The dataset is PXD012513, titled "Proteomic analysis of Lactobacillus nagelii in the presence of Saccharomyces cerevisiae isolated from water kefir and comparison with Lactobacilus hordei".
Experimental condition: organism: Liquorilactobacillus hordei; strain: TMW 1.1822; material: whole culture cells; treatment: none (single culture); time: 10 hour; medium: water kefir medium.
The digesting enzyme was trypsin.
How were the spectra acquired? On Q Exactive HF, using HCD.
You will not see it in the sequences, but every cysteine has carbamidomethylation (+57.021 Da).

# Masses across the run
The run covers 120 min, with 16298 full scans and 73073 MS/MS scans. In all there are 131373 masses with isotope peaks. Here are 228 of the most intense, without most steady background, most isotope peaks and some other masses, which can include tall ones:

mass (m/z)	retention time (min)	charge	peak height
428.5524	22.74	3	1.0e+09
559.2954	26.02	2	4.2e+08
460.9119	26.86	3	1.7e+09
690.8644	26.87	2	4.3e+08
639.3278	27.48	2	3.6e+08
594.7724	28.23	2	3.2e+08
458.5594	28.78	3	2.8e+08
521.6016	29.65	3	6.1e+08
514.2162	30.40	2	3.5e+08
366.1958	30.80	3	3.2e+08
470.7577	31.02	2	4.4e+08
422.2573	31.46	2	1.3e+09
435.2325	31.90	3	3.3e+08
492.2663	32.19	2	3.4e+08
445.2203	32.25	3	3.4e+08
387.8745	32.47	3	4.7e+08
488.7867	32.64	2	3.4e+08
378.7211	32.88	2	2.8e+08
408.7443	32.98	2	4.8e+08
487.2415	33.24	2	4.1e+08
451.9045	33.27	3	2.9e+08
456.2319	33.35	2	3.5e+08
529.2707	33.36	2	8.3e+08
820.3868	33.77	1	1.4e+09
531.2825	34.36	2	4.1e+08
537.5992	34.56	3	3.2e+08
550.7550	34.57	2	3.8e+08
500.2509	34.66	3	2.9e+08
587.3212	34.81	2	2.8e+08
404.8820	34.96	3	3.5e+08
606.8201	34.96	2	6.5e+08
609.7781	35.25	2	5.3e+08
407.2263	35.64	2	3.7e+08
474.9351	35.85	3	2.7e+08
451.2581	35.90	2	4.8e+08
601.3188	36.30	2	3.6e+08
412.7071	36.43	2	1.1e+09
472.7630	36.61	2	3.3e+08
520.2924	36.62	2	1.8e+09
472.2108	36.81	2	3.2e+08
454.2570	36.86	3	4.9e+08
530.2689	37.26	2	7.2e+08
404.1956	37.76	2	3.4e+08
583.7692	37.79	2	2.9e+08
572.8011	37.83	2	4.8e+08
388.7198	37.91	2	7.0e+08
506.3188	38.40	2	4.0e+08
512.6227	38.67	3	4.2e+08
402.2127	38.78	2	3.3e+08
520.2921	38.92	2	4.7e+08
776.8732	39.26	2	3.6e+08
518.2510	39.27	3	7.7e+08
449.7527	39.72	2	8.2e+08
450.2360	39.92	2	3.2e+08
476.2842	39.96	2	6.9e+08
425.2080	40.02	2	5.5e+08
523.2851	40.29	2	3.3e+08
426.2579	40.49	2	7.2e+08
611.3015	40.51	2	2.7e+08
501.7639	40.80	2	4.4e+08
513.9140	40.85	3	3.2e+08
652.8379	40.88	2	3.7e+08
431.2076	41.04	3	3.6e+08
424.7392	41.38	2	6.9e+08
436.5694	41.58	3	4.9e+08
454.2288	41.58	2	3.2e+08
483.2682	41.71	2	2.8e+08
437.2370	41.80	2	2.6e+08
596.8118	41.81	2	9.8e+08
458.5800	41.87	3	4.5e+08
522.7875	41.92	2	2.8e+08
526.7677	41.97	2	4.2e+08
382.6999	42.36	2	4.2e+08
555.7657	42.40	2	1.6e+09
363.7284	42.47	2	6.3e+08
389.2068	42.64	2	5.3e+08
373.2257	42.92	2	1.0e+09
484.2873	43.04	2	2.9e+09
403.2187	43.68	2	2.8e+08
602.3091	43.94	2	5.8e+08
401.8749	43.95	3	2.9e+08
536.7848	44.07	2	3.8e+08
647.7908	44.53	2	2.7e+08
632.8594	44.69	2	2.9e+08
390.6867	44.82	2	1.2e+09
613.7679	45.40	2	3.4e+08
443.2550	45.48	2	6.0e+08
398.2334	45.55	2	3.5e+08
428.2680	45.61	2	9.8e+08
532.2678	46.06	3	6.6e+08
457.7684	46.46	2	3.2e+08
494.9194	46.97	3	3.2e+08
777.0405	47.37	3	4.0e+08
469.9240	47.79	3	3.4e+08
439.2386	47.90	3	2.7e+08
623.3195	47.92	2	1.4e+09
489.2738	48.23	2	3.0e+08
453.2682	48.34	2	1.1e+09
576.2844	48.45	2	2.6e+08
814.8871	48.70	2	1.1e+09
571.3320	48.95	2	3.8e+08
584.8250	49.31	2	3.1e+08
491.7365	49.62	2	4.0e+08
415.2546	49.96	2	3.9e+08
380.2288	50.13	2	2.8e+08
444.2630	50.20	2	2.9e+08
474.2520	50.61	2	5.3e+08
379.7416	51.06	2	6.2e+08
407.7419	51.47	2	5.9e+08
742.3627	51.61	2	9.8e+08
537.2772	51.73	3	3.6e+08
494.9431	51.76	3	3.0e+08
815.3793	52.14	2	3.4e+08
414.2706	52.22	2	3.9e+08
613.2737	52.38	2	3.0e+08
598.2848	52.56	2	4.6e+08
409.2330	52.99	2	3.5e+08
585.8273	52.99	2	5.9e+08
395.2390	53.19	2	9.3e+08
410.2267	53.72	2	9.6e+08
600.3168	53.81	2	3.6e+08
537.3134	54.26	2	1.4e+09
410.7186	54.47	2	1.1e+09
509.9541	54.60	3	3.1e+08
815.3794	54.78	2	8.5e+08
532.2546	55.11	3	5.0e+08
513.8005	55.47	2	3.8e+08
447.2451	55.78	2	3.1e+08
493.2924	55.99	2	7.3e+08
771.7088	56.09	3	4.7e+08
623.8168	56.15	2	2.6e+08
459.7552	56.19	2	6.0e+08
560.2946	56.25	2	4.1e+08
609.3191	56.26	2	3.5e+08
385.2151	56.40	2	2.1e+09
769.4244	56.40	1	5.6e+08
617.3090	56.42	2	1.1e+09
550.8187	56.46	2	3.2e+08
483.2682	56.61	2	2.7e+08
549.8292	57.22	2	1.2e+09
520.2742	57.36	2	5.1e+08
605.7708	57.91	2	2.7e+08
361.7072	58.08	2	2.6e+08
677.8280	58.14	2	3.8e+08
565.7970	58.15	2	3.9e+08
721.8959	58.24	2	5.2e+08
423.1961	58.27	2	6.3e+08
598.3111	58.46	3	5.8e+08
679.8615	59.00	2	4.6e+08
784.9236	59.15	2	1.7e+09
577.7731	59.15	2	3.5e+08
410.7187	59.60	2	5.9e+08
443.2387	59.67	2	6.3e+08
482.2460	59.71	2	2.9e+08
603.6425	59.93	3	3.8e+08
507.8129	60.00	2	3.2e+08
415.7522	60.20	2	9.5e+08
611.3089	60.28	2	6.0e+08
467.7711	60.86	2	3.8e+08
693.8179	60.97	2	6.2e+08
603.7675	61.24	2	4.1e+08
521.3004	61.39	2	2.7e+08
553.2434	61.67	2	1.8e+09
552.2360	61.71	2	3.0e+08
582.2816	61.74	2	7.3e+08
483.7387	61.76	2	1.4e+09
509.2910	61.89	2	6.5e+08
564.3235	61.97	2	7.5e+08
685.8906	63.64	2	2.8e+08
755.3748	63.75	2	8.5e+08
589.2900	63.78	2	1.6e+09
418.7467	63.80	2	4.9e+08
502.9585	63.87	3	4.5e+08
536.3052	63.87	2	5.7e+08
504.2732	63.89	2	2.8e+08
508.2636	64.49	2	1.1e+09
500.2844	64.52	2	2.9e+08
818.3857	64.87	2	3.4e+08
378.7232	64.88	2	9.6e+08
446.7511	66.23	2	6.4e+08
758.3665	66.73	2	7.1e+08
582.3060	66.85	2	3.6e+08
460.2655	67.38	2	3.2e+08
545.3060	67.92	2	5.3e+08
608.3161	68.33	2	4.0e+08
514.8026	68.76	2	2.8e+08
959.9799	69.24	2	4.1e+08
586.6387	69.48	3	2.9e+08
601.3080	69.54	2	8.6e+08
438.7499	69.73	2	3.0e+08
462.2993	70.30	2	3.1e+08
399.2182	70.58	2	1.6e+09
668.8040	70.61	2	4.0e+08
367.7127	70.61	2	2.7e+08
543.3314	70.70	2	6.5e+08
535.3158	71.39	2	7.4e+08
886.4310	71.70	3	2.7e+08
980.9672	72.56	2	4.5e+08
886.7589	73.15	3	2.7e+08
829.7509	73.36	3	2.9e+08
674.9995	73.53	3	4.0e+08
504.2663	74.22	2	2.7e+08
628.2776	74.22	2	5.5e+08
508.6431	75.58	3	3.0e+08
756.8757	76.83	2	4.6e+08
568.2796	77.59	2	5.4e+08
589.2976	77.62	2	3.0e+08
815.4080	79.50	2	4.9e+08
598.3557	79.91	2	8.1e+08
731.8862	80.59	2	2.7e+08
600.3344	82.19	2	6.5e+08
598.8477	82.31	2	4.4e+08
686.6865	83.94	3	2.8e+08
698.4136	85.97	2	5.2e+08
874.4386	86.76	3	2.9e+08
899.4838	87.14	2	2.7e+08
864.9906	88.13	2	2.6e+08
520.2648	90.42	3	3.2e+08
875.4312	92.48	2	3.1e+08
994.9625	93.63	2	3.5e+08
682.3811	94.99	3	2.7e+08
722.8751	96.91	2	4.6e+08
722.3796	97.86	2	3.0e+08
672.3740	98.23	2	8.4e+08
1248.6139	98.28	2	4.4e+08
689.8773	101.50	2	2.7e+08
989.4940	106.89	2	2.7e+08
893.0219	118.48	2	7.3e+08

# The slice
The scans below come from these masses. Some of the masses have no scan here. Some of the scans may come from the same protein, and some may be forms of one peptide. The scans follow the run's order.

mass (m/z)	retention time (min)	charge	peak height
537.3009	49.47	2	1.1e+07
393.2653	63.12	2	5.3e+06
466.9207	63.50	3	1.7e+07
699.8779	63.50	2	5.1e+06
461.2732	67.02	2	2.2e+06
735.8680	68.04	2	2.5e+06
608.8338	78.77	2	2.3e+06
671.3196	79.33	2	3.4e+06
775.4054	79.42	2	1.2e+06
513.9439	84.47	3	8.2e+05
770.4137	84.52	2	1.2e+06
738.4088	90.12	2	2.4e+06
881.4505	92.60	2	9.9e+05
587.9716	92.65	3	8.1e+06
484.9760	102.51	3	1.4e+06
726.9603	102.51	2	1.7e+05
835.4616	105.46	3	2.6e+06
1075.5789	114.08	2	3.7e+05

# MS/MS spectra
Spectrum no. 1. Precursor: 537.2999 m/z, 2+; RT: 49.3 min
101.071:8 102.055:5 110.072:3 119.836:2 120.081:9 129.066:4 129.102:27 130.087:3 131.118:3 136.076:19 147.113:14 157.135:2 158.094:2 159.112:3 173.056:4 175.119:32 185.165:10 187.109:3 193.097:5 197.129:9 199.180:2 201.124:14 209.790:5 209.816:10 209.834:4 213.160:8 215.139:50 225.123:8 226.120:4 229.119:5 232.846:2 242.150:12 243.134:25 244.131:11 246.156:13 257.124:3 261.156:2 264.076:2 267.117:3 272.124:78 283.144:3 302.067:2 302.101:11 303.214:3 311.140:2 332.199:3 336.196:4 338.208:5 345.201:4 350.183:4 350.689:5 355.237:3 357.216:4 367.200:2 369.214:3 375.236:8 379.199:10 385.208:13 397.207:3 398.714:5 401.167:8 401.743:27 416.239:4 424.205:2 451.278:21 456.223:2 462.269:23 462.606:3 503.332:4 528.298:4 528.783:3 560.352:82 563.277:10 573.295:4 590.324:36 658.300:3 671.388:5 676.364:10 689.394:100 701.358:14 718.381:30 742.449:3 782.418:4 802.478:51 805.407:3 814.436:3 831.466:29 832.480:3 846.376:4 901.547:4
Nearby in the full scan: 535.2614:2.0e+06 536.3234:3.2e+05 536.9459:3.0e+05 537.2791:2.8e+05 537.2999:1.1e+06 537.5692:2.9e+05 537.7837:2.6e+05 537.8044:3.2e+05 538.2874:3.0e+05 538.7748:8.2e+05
Best match: EILQQSSLR
ID confidence: 95%
From: Lactate dehydrogenase (BSQ49_09040, A0A3S6QVK1, Liquorilactobacillus hordei)
Annotation: imm. Q = 101.07; a1 = 102.06; y1-NH3 = 158.09; y1 = 175.12; a2 = 215.14; b2-H2O = 225.12; b2 = 243.13; b3-H2O = 338.21; y6-H2O++ = 350.69; internal ILQ = 355.24; y3 = 375.24; y7++ = 416.24; y4 = 462.27; p-H2O++ = 528.30; p-NH3++ = 528.78; y5-NH3 = 573.30; y5 = 590.32; y6-NH3 = 701.36; y6 = 718.38; y7-NH3 = 814.44; y7 = 831.47

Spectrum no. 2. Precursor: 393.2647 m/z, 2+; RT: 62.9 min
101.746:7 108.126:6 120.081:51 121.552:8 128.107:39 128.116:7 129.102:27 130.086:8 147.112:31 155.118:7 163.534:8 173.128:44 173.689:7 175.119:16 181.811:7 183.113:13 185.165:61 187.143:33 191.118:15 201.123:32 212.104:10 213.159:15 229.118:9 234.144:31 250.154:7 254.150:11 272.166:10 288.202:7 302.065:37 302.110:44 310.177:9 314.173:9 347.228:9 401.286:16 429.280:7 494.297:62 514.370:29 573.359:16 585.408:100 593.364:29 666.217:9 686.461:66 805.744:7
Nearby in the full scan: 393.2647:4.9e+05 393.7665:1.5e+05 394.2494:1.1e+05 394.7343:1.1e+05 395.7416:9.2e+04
Best match: VTALIIR
ID confidence: 99%
From: Lactate dehydrogenase (BSQ49_09040, A0A3S6QVK1, Liquorilactobacillus hordei)
Annotation: a2 = 173.13; y1 = 175.12; b2-H2O = 183.11; b2 = 201.12; b3-H2O = 254.15; y2 = 288.20; y3 = 401.29; y4 = 514.37; y5 = 585.41; y6 = 686.46

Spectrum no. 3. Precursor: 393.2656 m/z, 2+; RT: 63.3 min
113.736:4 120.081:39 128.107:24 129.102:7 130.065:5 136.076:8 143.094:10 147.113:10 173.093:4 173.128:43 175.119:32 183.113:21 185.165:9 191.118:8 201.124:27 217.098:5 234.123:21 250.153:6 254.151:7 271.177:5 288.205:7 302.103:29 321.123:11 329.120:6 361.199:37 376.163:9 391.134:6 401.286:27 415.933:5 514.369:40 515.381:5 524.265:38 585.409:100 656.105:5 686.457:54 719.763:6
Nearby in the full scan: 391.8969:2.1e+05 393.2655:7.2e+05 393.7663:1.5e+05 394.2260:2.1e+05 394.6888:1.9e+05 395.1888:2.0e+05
The same precursor as scan 2 and at about the same time. Recurring here: that scan's b2, y1, y2, y3, y4, y5 and y6.
Best match: VTALIIR
ID confidence: 99%
From: Lactate dehydrogenase (BSQ49_09040, A0A3S6QVK1, Liquorilactobacillus hordei)
Annotation: internal TA = 173.09; a2 = 173.13; y1 = 175.12; b2-H2O = 183.11; b2 = 201.12; b3-H2O = 254.15; y2-NH3 = 271.18; y2 = 288.21; y3 = 401.29; y4 = 514.37; y5 = 585.41; y6 = 686.46

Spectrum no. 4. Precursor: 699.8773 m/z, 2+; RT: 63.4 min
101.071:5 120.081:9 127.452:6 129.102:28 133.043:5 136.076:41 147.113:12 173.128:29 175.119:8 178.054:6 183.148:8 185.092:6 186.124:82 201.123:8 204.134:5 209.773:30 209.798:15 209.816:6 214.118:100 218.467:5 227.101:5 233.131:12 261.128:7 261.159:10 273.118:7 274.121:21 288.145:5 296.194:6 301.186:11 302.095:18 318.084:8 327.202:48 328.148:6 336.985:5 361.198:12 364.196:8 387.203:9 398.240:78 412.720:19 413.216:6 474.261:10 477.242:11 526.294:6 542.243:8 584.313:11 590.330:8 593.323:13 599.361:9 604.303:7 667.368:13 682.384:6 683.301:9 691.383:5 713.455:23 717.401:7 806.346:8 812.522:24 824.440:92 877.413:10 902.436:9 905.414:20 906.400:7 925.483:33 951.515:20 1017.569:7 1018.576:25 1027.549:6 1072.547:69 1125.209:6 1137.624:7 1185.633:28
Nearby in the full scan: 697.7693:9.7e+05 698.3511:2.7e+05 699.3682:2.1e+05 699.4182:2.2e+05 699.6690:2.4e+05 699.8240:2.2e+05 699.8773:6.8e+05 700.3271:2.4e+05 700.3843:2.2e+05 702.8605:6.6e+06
Best match: NVIFTPHIGASSR
ID confidence: 99%
From: Lactate dehydrogenase (BSQ49_09040, A0A3S6QVK1, Liquorilactobacillus hordei)
Annotation: imm. F = 120.08; y1 = 175.12; a2 = 186.12; b2 = 214.12; internal IF = 261.16; b3 = 327.20; y7++ = 364.20; y8++ = 412.72; y5 = 477.24; y11-H2O++ = 584.31; y6 = 590.33; y11++ = 593.32; b12-NH3++ = 604.30; y8 = 824.44; y9 = 925.48; y10 = 1072.55; y11 = 1185.63

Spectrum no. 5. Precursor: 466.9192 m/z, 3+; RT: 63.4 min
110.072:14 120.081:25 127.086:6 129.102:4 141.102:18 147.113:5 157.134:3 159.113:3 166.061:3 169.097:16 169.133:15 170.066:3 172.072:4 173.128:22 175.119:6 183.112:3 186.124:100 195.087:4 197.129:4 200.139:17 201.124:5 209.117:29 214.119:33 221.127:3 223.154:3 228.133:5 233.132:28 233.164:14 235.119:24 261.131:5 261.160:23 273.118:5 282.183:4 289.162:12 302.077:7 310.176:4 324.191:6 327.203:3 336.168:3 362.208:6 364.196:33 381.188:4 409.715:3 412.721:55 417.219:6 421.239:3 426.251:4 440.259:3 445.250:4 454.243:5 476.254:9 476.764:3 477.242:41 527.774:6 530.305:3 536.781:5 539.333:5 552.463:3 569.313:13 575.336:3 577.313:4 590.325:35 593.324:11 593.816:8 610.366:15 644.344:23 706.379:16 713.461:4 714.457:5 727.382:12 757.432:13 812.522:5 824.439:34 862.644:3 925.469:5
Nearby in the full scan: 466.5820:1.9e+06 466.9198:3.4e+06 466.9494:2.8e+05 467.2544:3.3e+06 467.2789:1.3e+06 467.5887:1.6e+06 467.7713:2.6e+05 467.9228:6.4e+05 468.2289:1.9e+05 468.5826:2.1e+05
Same neutral mass as scan 4, at another charge and at about the same time. Shared peaks include scan 4's b3, y1, y5, y6, y7++, y8, y8++ and y11++.
Best match: NVIFTPHIGASSR
ID confidence: 99%
From: Lactate dehydrogenase (BSQ49_09040, A0A3S6QVK1, Liquorilactobacillus hordei)
Annotation: imm. H = 110.07; imm. F = 120.08; y1 = 175.12; a2 = 186.12; b2 = 214.12; internal IF-CO = 233.16; internal PH = 235.12; internal IF = 261.16; b3-NH3 = 310.18; b3 = 327.20; internal TPH = 336.17; internal IFT = 362.21; y7++ = 364.20; y8++ = 412.72; y9-H2O++ = 454.24; y5 = 477.24; y10-H2O++ = 527.77; y10++ = 536.78; b11++ = 569.31; y6 = 590.33; y11++ = 593.32; y7 = 727.38; y8 = 824.44

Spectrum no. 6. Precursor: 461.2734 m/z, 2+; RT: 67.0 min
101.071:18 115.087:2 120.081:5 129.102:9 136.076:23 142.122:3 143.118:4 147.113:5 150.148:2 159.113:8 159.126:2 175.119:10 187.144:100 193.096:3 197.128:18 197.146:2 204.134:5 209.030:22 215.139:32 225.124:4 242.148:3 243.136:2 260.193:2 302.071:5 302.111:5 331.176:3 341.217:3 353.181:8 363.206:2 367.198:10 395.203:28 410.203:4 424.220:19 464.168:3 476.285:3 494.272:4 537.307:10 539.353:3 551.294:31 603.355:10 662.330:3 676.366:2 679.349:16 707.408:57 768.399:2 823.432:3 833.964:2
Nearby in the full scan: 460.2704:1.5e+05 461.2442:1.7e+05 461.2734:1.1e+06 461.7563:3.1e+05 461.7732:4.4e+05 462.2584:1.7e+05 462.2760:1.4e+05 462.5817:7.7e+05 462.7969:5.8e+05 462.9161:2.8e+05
Best match: TIGLIGYGK
ID confidence: 99%
From: Lactate dehydrogenase (BSQ49_09040, A0A3S6QVK1, Liquorilactobacillus hordei)
Annotation: y1-H2O = 129.10; imm. Y = 136.08; y1 = 147.11; a2 = 187.14; b2-H2O = 197.13; y2 = 204.13; b2 = 215.14; internal GLIG = 341.22; y3 = 367.20; y4 = 424.22; y5 = 537.31; y7 = 707.41

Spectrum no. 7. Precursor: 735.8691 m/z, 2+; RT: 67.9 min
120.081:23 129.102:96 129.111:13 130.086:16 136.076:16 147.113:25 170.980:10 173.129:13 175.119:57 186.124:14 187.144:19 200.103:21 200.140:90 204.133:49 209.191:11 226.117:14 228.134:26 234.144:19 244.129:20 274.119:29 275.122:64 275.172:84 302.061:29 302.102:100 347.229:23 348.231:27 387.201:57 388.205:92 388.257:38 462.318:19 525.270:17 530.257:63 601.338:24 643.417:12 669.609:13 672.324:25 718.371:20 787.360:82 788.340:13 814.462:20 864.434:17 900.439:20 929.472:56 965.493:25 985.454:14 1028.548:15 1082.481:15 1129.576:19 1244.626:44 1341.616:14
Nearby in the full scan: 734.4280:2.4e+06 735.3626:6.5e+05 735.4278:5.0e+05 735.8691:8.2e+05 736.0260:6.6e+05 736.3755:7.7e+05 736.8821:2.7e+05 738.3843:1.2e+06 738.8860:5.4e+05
Best match: KDNFYDGELLAGK picked at isotope +1
ID confidence: 99%
From: Lactate dehydrogenase (BSQ49_09040, A0A3S6QVK1, Liquorilactobacillus hordei)
Annotation: imm. F = 120.08; y1-H2O = 129.10; y1-NH3 = 130.09; imm. Y = 136.08; y1 = 147.11; y2-H2O = 186.12; y2 = 204.13; b2-H2O = 226.12; b2 = 244.13; y3 = 275.17; y4 = 388.26; y9 = 965.49; b9 = 1082.48

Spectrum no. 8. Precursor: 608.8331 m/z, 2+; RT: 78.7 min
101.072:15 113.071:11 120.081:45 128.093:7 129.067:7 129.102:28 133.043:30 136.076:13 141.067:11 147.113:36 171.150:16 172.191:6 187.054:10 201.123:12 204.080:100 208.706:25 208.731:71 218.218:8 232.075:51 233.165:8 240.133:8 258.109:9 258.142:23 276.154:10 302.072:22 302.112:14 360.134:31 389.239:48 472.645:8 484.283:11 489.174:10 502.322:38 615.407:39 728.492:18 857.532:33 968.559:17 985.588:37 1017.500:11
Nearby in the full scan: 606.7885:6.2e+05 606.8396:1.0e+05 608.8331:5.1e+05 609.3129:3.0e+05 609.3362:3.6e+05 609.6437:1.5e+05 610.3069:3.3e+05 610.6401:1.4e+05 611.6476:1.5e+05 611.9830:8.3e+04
Best match: CAQEILLLEK
ID confidence: 99%
From: Lactate dehydrogenase (BSQ49_09040, A0A3S6QVK1, Liquorilactobacillus hordei)
Annotation: imm. Q = 101.07; y1-H2O = 129.10; a1 = 133.04; y1 = 147.11; a2 = 204.08; b2 = 232.08; internal QE = 258.11; y2-H2O = 258.14; y2 = 276.15; b3 = 360.13; y3 = 389.24; b4 = 489.17; y4 = 502.32; y5 = 615.41; y6 = 728.49; y7 = 857.53; y8-NH3 = 968.56; y8 = 985.59

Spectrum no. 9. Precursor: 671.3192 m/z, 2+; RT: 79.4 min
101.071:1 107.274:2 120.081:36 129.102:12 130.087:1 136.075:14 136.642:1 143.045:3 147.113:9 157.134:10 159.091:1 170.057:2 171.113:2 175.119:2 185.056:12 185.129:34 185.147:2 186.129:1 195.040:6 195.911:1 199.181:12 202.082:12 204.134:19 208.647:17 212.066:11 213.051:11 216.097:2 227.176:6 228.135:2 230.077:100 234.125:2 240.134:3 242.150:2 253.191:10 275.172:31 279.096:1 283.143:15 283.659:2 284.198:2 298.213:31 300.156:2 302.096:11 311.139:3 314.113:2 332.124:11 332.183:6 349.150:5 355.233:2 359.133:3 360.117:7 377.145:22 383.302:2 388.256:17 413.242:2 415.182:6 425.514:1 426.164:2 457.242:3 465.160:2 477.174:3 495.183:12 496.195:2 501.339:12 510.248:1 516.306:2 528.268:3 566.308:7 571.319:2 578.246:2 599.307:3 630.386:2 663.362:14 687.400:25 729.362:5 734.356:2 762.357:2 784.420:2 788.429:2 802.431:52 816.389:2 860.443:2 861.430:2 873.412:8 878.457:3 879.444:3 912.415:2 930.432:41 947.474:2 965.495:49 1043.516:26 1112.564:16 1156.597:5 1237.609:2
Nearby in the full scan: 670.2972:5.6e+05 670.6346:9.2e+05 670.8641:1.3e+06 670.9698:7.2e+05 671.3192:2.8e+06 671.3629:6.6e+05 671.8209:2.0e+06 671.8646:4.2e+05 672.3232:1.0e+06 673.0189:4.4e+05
Best match: DNFYDGELLAGK
ID confidence: 99%
From: Lactate dehydrogenase (BSQ49_09040, A0A3S6QVK1, Liquorilactobacillus hordei)
Annotation: imm. F = 120.08; y1-H2O = 129.10; y1-NH3 = 130.09; imm. Y = 136.08; y1 = 147.11; internal LL-CO = 199.18; a2 = 202.08; y2 = 204.13; b2-H2O = 212.07; b2-NH3 = 213.05; internal LL = 227.18; b2 = 230.08; internal LAG = 242.15; y3 = 275.17; internal YD = 279.10; internal FY-CO = 283.14; internal GEL = 300.16; internal DGE = 302.10; internal FY = 311.14; a3 = 349.15; internal LLAG = 355.23; b3-H2O = 359.13; b3-NH3 = 360.12; b3 = 377.15; y4 = 388.26; internal GELL = 413.24; internal DGEL = 415.18; internal FYD = 426.16; internal YDGE = 465.16; y5 = 501.34; y6 = 630.39; y7 = 687.40; y8-H2O = 784.42; y8 = 802.43; y9 = 965.50; y10 = 1112.56
Probably co-isolated: IAILGGSGSQFYK/2 at m/z 670.87, with b2 = 185.13; b3 = 298.21; y3 = 457.24; y6 = 729.36; y7 = 816.39; y8 = 873.41; y9 = 930.43; y10 = 1043.52; y11 = 1156.60

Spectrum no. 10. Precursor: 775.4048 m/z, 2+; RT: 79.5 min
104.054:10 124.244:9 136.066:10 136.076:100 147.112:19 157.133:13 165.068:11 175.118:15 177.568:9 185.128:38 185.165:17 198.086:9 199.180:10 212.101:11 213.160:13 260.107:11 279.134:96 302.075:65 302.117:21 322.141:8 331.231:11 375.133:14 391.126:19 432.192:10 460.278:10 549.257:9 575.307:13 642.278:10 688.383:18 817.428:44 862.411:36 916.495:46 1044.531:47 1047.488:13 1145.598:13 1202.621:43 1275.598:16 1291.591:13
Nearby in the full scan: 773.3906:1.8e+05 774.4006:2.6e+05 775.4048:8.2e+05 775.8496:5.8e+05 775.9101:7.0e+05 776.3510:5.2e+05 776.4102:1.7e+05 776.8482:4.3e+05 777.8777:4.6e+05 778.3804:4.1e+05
Best match: LAYGTQVELDEIAK
ID confidence: 99%
From: Lactate dehydrogenase (BSQ49_09040, A0A3S6QVK1, Liquorilactobacillus hordei)
Annotation: imm. Y = 136.08; y1 = 147.11; a2 = 157.13; b2 = 185.13; internal YGT = 322.14; y3 = 331.23; y4 = 460.28; y5 = 575.31; y6 = 688.38; y7 = 817.43; y8 = 916.50; y10 = 1145.60; y11 = 1202.62
Probably co-isolated: M(+15.99)QDLNAADVEAAMR/2 at m/z 775.85, with y1 = 175.12; b3 = 391.13; y8 = 862.41; y10 = 1047.49; y12 = 1275.60

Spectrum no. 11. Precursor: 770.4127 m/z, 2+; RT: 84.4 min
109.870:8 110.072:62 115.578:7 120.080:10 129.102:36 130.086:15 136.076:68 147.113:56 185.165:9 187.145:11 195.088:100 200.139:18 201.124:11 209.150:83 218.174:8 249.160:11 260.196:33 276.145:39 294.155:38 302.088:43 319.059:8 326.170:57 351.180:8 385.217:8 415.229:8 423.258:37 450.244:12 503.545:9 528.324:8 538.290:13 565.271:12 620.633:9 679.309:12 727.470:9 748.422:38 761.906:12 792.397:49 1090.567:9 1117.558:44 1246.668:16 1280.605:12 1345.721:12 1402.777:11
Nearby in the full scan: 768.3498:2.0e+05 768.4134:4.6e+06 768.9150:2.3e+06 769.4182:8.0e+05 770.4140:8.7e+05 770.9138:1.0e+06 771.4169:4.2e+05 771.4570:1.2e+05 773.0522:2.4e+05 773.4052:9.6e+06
Best match: HGVGVDNLPLDYIK
ID confidence: 99%
From: Lactate dehydrogenase (BSQ49_09040, A0A3S6QVK1, Liquorilactobacillus hordei)
Annotation: imm. H = 110.07; y1-H2O = 129.10; y1-NH3 = 130.09; imm. Y = 136.08; y1 = 147.11; b2 = 195.09; y2 = 260.20; b3-H2O = 276.15; b3 = 294.16; internal PLD = 326.17; b4 = 351.18; y3 = 423.26; b5 = 450.24; y4 = 538.29; b6 = 565.27; b7 = 679.31; y6 = 748.42; p-NH3++ = 761.91; b8 = 792.40; y9 = 1090.57; b11 = 1117.56; y11 = 1246.67; b12 = 1280.61; y12 = 1345.72; y13 = 1402.78

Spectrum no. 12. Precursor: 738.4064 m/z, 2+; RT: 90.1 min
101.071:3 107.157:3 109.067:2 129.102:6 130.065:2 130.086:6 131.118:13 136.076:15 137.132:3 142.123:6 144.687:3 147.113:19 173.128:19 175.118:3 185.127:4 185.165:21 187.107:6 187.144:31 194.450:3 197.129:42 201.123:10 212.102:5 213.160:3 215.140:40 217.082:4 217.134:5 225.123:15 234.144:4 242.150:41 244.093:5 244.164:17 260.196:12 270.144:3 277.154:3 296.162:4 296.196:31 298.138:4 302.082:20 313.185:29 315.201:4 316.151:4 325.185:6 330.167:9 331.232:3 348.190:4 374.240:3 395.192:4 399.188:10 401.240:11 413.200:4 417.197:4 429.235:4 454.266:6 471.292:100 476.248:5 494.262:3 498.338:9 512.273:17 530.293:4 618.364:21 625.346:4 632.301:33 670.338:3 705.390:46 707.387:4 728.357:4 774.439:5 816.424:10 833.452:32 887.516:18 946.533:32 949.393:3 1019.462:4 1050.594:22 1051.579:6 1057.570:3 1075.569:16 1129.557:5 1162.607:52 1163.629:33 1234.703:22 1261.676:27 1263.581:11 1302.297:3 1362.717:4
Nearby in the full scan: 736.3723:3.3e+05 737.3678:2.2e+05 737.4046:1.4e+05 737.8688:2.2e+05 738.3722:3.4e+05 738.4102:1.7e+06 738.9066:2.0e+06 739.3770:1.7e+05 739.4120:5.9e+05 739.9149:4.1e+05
Best match: ITVSELQSFPNLK
ID confidence: 99%
From: Lactate dehydrogenase (BSQ49_09040, A0A3S6QVK1, Liquorilactobacillus hordei)
Annotation: imm. Q = 101.07; y1-H2O = 129.10; y1-NH3 = 130.09; y1 = 147.11; internal TV-CO = 173.13; internal VS = 187.11; a2 = 187.14; b2-H2O = 197.13; internal TV = 201.12; internal PN = 212.10; b2 = 215.14; internal SE = 217.08; internal LQ = 242.15; y2 = 260.20; b3-H2O = 296.20; internal VSE-H2O = 298.14; internal VSE = 316.15; internal PNL = 325.19; internal SEL = 330.17; y3 = 374.24; b4 = 401.24; internal TVSE = 417.20; internal VSEL = 429.24; y4-NH3 = 454.27; y4 = 471.29; internal LQSF = 476.25; b5-H2O = 512.27; y5 = 618.36; b6-H2O = 625.35; y6 = 705.39; y7-NH3 = 816.42; y7 = 833.45; y8 = 946.53; y9-H2O = 1057.57; y9 = 1075.57; y10 = 1162.61; y11 = 1261.68; y12 = 1362.72

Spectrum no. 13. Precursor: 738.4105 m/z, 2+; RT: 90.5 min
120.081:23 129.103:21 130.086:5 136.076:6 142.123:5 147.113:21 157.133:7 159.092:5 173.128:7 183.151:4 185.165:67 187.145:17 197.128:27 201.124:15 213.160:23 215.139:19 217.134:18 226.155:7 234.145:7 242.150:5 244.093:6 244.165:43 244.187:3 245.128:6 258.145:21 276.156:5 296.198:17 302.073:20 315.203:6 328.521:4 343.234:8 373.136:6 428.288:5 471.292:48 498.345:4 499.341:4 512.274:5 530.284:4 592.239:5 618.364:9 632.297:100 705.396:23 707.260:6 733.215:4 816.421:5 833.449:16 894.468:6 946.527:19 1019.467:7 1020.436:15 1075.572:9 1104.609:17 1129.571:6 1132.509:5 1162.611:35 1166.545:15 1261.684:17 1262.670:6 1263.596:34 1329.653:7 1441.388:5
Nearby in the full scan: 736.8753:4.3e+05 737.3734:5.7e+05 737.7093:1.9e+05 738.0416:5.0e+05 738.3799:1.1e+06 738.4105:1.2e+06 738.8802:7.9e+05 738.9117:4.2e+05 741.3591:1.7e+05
The same precursor as scan 12 and at about the same time. Shared peaks include that scan's y4, y5, y6, y7, y8, y9, y10 and y11.
Best match: ITVSELQSFPNLK
ID confidence: 99%
From: Lactate dehydrogenase (BSQ49_09040, A0A3S6QVK1, Liquorilactobacillus hordei)
Annotation: imm. F = 120.08; y1-H2O = 129.10; y1-NH3 = 130.09; y1 = 147.11; a2 = 187.15; b2-H2O = 197.13; b2 = 215.14; b3-H2O = 296.20; y4 = 471.29; b5-H2O = 512.27; b5 = 530.28; y5 = 618.36; y6 = 705.40; y7-NH3 = 816.42; y7 = 833.45; y8 = 946.53; y9 = 1075.57; y10 = 1162.61; y11 = 1261.68

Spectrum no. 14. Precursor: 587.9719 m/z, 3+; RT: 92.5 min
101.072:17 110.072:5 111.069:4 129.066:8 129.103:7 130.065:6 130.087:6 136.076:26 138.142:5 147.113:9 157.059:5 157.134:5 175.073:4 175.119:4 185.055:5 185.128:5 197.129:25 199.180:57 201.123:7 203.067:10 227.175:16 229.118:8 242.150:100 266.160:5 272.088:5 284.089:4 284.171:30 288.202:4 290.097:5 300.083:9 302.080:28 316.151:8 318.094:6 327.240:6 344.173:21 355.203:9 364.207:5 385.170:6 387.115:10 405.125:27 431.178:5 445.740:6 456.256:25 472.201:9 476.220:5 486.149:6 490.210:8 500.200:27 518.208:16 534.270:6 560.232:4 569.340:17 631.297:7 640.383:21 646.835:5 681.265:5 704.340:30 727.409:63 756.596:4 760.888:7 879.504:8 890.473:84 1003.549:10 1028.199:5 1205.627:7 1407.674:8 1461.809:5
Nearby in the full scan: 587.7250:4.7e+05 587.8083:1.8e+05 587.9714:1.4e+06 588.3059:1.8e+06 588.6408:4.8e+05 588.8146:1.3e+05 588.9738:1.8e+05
Best match: GALIDSDSLYSALTAHK
ID confidence: 99%
From: Lactate dehydrogenase (BSQ49_09040, A0A3S6QVK1, Liquorilactobacillus hordei)
Annotation: a2 = 101.07; imm. H = 110.07; b2 = 129.07; y1-H2O = 129.10; y1-NH3 = 130.09; imm. Y = 136.08; y1 = 147.11; internal AL-CO = 157.13; internal DS-CO = 175.07; internal DS-H2O = 185.06; internal AL = 185.13; internal LI-CO = 199.18; internal SL = 201.12; internal DS = 203.07; internal LI = 227.18; internal ID = 229.12; b3 = 242.15; y2-H2O = 266.16; internal SDS-H2O = 272.09; y2 = 284.17; internal SDS = 290.10; internal DSD-H2O = 300.08; internal IDS = 316.15; internal DSD = 318.09; y7++ = 364.21; internal DSDS = 405.13; internal IDSD = 431.18; y8++ = 445.74; y4 = 456.26; y5 = 569.34; y6 = 640.38; y12++ = 646.84; y13++ = 704.34; y7 = 727.41; y14++ = 760.89; y8 = 890.47; y9 = 1003.55; y11 = 1205.63

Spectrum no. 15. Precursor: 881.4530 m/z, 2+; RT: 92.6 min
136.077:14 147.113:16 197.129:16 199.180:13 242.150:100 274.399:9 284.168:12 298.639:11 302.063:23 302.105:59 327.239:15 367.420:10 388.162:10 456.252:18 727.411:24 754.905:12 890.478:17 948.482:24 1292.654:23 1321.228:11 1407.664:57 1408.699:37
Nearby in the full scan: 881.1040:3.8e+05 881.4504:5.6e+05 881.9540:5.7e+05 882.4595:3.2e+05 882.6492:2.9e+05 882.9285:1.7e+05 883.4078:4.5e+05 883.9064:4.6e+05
The same neutral mass as scan 14, at another charge and at about the same time. The peaks in common include that scan's b3, y1, y2, y4, y7 and y8.
Best match: GALIDSDSLYSALTAHK
ID confidence: 99%
From: Lactate dehydrogenase (BSQ49_09040, A0A3S6QVK1, Liquorilactobacillus hordei)
Annotation: imm. Y = 136.08; y1 = 147.11; b3 = 242.15; y2 = 284.17; y4 = 456.25; y7 = 727.41; y8 = 890.48; y12 = 1292.65; y13 = 1407.66

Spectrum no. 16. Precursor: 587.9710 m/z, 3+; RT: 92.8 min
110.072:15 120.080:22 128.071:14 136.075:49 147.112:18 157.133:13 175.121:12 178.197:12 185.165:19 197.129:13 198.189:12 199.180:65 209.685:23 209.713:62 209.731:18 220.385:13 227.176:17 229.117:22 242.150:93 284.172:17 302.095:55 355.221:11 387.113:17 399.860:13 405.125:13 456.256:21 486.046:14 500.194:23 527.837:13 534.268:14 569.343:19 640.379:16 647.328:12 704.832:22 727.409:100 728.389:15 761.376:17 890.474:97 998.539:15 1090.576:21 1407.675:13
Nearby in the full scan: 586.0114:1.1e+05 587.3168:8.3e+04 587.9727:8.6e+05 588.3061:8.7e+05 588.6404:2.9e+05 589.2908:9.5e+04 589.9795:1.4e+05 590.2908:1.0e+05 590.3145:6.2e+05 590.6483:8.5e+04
The same neutral mass as scan 15, at another charge and at about the same time. The peaks in common include scan 15's b3, y1, y2, y4, y7 and y8.
Best match: GALIDSDSLYSALTAHK
ID confidence: 99%
From: Lactate dehydrogenase (BSQ49_09040, A0A3S6QVK1, Liquorilactobacillus hordei)
Annotation: imm. H = 110.07; imm. Y = 136.08; y1 = 147.11; internal LI-CO = 199.18; internal LI = 227.18; internal ID = 229.12; b3 = 242.15; y2 = 284.17; internal DSDS = 405.13; y4 = 456.26; y5 = 569.34; y6 = 640.38; y7 = 727.41; y8 = 890.47; y10 = 1090.58

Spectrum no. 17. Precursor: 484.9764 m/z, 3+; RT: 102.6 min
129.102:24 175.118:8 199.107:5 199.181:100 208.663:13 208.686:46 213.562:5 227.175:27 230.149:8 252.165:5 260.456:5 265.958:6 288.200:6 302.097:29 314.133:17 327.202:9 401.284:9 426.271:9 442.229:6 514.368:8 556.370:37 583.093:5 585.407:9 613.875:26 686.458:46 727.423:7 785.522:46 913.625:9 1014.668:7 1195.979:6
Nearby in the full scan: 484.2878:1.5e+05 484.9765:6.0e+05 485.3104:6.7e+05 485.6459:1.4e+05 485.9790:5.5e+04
Relative to scan 3, the neutral mass is about 667.39 Da heavier. The peaks in common include scan 3's y1, y2, y3, y4, y5 and y6.
Best match: LIDPTKVTALIIR
ID confidence: 99%
From: Lactate dehydrogenase (BSQ49_09040, A0A3S6QVK1, Liquorilactobacillus hordei)
Annotation: y1 = 175.12; internal PT = 199.11; a2 = 199.18; b2 = 227.18; internal TK = 230.15; y2 = 288.20; internal DPT = 314.13; internal PTK = 327.20; y3 = 401.28; internal PTKV = 426.27; internal DPTK = 442.23; y4 = 514.37; y10++ = 556.37; y5 = 585.41; y11++ = 613.88; y6 = 686.46; y7 = 785.52; y8 = 913.63; y9 = 1014.67

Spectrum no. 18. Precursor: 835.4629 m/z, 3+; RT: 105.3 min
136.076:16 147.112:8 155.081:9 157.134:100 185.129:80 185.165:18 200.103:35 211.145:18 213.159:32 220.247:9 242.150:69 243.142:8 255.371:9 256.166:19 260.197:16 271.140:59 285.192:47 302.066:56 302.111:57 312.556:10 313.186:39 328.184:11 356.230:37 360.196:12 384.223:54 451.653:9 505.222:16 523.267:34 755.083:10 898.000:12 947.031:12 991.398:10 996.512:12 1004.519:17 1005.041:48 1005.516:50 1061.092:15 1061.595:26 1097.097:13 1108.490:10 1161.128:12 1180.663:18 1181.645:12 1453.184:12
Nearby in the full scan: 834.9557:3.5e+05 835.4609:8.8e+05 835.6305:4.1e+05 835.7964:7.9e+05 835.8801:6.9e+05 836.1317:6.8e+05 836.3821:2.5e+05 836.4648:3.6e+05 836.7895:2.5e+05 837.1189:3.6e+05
Best match: IAGAALDVLDSGQIHTIQEIQALK
ID confidence: 90%
From: Lactate dehydrogenase (BSQ49_09040, A0A3S6QVK1, Liquorilactobacillus hordei)
Annotation: y1 = 147.11; a2 = 157.13; b2 = 185.13; internal AGA = 200.10; b3 = 242.15; internal AAL = 256.17; y2 = 260.20; internal AGAA = 271.14; a4 = 285.19; b4 = 313.19; internal LDV = 328.18; a5 = 356.23; b5 = 384.22; y21+++ = 755.08; y17++ = 947.03; y18++ = 1004.52; y19++ = 1061.09; y19++ iso1 = 1061.60; y10 = 1180.66

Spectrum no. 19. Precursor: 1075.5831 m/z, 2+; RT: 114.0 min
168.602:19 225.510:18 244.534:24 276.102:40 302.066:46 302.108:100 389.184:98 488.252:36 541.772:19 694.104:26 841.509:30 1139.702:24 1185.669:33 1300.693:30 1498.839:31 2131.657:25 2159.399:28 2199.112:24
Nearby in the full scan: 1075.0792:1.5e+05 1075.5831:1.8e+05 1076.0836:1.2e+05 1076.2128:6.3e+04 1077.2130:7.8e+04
Best match: M(+15.99)QLVYVVDPITDDGITLLK picked at isotope +1
ID confidence: 90%
From: Lactate dehydrogenase (BSQ49_09040, A0A3S6QVK1, Liquorilactobacillus hordei)
Annotation: b2 = 276.10; b3 = 389.18; b4 = 488.25; y11 = 1185.67; y12 = 1300.69; y14 = 1498.84

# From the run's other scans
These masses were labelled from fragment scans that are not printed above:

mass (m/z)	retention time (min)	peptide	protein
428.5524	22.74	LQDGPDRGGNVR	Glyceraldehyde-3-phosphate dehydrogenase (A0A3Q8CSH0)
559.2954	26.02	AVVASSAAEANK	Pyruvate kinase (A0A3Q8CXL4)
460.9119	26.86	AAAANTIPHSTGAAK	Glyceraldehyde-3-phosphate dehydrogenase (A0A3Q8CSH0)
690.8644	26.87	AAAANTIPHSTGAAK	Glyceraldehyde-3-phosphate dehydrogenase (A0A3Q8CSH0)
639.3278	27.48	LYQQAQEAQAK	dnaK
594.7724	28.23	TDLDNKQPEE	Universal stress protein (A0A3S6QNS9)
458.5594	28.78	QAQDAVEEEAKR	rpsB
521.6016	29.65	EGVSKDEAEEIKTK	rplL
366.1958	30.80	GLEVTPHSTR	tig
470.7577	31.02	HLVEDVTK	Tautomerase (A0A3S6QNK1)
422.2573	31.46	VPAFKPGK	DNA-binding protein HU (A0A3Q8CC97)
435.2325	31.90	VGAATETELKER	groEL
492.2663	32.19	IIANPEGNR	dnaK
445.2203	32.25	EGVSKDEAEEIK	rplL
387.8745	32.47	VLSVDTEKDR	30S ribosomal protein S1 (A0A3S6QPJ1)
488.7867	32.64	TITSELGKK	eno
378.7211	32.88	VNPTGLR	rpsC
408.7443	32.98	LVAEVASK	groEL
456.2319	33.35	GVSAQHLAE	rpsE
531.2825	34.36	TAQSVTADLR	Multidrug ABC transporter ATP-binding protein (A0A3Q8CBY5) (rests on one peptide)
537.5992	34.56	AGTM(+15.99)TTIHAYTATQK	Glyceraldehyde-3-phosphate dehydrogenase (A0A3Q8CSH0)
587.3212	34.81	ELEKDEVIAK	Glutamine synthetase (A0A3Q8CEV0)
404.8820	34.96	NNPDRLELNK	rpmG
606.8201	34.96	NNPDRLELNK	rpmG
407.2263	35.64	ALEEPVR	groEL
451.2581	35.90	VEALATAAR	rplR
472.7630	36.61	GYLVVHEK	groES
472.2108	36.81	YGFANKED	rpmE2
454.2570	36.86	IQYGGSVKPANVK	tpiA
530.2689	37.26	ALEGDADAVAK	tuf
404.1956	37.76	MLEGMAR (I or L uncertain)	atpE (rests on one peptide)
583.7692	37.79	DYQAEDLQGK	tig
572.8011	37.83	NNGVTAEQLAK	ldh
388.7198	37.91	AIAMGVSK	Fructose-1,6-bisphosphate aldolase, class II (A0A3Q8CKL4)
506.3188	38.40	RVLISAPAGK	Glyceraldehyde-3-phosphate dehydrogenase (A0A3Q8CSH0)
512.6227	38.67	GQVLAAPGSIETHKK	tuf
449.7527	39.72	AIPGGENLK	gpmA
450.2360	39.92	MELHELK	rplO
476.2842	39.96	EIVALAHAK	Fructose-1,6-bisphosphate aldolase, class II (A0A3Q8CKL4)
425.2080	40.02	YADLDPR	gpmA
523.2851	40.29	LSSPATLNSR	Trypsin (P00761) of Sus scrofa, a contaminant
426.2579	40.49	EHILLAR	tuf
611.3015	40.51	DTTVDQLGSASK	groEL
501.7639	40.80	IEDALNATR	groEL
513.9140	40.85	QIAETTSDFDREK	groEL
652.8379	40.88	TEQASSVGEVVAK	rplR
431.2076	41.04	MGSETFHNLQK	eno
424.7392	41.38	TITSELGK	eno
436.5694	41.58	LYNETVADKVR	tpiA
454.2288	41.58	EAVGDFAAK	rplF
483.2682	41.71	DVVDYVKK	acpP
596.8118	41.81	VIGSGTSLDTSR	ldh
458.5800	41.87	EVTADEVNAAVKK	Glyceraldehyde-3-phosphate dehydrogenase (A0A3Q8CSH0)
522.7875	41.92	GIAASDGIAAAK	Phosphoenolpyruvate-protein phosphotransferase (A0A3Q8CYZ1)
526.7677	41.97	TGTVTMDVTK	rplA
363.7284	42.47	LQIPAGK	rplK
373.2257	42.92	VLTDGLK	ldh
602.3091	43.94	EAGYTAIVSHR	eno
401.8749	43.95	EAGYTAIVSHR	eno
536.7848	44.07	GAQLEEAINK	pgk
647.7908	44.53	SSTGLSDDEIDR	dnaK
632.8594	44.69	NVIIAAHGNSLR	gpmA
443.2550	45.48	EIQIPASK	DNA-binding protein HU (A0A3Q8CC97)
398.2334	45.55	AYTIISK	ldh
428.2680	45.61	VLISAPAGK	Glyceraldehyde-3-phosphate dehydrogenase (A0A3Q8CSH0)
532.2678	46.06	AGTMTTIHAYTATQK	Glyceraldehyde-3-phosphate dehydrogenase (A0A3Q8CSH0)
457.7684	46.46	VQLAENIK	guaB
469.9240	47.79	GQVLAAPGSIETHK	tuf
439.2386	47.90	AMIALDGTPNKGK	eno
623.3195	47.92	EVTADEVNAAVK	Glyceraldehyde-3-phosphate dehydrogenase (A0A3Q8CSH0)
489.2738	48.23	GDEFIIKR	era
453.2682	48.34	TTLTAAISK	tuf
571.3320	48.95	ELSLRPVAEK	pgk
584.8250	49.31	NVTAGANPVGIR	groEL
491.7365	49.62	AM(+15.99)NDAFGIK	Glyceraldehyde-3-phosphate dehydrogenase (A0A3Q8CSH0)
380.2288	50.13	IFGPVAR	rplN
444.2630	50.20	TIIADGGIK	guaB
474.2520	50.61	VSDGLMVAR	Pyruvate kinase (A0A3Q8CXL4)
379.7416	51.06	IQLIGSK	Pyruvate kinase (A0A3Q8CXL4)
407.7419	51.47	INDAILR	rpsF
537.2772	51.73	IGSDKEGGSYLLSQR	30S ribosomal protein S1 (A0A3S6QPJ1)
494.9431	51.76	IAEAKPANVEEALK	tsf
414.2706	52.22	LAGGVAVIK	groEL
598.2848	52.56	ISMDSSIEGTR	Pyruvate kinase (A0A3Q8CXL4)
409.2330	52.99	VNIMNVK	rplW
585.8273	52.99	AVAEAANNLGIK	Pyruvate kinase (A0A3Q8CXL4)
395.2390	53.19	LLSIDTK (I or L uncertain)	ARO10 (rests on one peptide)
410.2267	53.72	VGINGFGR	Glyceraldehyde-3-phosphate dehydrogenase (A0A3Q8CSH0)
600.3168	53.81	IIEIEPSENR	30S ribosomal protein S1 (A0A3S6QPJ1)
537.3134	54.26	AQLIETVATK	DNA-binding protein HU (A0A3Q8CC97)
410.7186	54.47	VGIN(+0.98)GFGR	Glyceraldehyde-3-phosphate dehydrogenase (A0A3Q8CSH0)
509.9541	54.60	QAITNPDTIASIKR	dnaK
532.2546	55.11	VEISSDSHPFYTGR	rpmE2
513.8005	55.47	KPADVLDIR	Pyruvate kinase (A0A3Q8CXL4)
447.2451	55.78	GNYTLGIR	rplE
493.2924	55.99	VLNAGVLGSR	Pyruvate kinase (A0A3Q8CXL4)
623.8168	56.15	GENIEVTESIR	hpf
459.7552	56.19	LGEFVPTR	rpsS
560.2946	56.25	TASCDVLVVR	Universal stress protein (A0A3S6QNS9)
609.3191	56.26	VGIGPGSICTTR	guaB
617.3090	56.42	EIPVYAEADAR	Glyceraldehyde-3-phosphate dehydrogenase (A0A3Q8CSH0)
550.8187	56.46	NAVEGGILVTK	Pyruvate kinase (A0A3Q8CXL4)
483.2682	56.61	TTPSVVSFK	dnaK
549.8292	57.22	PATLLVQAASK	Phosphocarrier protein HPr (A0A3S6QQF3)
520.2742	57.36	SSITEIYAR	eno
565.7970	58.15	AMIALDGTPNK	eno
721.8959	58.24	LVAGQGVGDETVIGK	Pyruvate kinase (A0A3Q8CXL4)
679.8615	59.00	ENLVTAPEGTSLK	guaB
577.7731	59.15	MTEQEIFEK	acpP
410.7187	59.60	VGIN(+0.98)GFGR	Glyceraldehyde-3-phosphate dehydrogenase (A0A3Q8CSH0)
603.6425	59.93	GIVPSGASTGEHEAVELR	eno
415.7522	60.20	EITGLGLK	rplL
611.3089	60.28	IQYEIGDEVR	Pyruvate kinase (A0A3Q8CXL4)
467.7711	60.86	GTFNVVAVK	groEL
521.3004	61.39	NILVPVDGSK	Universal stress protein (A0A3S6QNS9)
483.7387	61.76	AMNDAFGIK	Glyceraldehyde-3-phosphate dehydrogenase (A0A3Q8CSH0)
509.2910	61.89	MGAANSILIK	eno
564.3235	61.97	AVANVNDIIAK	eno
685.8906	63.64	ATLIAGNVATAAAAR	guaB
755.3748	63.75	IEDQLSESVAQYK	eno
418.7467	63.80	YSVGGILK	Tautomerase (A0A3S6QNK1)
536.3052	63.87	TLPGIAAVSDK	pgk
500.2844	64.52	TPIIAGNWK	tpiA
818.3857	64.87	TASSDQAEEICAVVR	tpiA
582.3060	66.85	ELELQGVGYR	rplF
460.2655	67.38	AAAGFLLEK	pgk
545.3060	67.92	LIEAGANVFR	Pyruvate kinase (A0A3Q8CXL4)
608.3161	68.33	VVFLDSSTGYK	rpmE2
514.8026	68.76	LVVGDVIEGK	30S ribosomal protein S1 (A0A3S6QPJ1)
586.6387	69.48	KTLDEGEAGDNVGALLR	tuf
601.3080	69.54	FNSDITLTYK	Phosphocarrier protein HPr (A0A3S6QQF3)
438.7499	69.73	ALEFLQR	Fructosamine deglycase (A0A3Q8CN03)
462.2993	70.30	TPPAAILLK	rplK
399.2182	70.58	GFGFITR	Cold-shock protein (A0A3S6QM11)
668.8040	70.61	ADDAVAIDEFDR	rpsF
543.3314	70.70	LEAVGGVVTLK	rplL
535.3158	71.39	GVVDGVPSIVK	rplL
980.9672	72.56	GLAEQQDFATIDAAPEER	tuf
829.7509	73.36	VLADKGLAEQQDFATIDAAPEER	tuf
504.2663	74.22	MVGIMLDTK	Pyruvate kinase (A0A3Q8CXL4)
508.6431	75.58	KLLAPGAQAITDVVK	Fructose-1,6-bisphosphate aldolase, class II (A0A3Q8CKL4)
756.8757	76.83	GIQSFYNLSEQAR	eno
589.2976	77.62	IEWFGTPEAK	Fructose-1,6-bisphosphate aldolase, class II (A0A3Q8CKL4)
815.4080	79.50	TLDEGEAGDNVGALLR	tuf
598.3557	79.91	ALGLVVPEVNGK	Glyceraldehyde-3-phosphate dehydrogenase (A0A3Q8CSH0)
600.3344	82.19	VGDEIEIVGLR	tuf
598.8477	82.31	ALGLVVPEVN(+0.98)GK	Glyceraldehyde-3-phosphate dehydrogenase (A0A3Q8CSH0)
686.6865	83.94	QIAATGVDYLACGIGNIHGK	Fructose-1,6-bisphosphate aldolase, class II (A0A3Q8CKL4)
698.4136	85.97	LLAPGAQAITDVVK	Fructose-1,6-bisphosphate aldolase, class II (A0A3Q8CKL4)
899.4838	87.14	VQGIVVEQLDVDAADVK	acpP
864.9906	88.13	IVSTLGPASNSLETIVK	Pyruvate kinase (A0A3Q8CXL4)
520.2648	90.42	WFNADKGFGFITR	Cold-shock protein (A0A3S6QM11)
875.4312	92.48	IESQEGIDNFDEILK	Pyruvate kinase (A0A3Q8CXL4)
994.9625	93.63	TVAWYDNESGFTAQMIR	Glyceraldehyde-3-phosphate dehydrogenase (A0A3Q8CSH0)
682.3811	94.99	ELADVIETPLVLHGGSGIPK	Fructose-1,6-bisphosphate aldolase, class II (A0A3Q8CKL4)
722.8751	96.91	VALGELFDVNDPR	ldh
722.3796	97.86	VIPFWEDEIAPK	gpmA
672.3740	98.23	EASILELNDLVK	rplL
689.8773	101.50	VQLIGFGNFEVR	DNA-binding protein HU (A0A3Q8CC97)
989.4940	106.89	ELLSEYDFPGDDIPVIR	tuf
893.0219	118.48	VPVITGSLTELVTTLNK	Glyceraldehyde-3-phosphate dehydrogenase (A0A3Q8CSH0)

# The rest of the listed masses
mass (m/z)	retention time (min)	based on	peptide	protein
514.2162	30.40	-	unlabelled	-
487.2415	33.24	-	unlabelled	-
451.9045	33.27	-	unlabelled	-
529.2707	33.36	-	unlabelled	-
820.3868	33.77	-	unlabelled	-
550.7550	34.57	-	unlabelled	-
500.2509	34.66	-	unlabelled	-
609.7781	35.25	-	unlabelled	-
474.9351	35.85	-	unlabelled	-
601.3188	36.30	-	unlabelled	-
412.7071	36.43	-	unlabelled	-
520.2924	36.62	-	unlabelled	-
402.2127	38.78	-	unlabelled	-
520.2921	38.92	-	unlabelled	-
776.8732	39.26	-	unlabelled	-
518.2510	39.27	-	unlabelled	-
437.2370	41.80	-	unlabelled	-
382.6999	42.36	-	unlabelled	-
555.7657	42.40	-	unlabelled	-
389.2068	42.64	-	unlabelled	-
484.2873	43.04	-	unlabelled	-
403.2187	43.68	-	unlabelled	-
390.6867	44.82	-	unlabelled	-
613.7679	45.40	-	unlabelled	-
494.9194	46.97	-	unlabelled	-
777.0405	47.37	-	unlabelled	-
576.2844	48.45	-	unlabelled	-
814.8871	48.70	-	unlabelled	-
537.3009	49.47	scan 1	EILQQSSLR	Lactate dehydrogenase (A0A3S6QVK1)
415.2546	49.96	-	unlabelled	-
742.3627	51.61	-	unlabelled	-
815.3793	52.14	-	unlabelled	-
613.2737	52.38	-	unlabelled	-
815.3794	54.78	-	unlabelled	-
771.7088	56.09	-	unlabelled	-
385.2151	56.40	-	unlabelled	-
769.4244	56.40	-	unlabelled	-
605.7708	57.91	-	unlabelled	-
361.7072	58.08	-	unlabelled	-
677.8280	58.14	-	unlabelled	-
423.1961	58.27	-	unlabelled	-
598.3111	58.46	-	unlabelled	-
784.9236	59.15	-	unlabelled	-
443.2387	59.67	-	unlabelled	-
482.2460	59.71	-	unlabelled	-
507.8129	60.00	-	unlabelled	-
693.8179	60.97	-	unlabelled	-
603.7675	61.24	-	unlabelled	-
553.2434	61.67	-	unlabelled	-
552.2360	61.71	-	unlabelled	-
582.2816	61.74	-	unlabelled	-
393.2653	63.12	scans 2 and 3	VTALIIR	Lactate dehydrogenase (A0A3S6QVK1)
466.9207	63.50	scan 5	NVIFTPHIGASSR	Lactate dehydrogenase (A0A3S6QVK1)
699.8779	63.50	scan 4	NVIFTPHIGASSR	Lactate dehydrogenase (A0A3S6QVK1)
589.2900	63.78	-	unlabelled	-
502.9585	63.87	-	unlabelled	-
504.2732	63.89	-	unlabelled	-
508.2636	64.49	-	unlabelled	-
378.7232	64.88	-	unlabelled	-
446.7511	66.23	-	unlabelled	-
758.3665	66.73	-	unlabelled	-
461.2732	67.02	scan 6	TIGLIGYGK	Lactate dehydrogenase (A0A3S6QVK1)
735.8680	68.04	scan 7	KDNFYDGELLAGK picked at isotope +1	Lactate dehydrogenase (A0A3S6QVK1)
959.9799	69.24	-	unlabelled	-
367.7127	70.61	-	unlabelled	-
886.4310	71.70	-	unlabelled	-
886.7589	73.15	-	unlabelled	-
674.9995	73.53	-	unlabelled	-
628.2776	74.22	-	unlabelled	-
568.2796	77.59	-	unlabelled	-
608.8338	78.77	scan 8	CAQEILLLEK	Lactate dehydrogenase (A0A3S6QVK1)
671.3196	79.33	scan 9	DNFYDGELLAGK	Lactate dehydrogenase (A0A3S6QVK1)
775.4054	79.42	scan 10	LAYGTQVELDEIAK	Lactate dehydrogenase (A0A3S6QVK1)
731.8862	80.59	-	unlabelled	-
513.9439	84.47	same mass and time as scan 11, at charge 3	HGVGVDNLPLDYIK	Lactate dehydrogenase (A0A3S6QVK1)
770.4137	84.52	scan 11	HGVGVDNLPLDYIK	Lactate dehydrogenase (A0A3S6QVK1)
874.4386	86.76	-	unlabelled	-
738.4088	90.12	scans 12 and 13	ITVSELQSFPNLK	Lactate dehydrogenase (A0A3S6QVK1)
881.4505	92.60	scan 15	GALIDSDSLYSALTAHK	Lactate dehydrogenase (A0A3S6QVK1)
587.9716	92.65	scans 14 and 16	GALIDSDSLYSALTAHK	Lactate dehydrogenase (A0A3S6QVK1)
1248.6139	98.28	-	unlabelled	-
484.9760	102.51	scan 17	LIDPTKVTALIIR	Lactate dehydrogenase (A0A3S6QVK1)
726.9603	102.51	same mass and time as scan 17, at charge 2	LIDPTKVTALIIR	Lactate dehydrogenase (A0A3S6QVK1)
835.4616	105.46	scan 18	IAGAALDVLDSGQIHTIQEIQALK	Lactate dehydrogenase (A0A3S6QVK1)
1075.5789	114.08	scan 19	M(+15.99)QLVYVVDPITDDGITLLK picked at isotope +1	Lactate dehydrogenase (A0A3S6QVK1)

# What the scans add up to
- Scans 1, 2, 3, 4, 5, 6, 7, 8, 9, 10, 11, 12, 13, 14, 15, 16, 17, 18 and 19: 14 peptides of Lactate dehydrogenase (BSQ49_09040, A0A3S6QVK1, Liquorilactobacillus hordei). These scans cover residues 1-19, 40-52, 56-68, 73-86, 123-144, 170-183 and 222-294 of its 303 residues.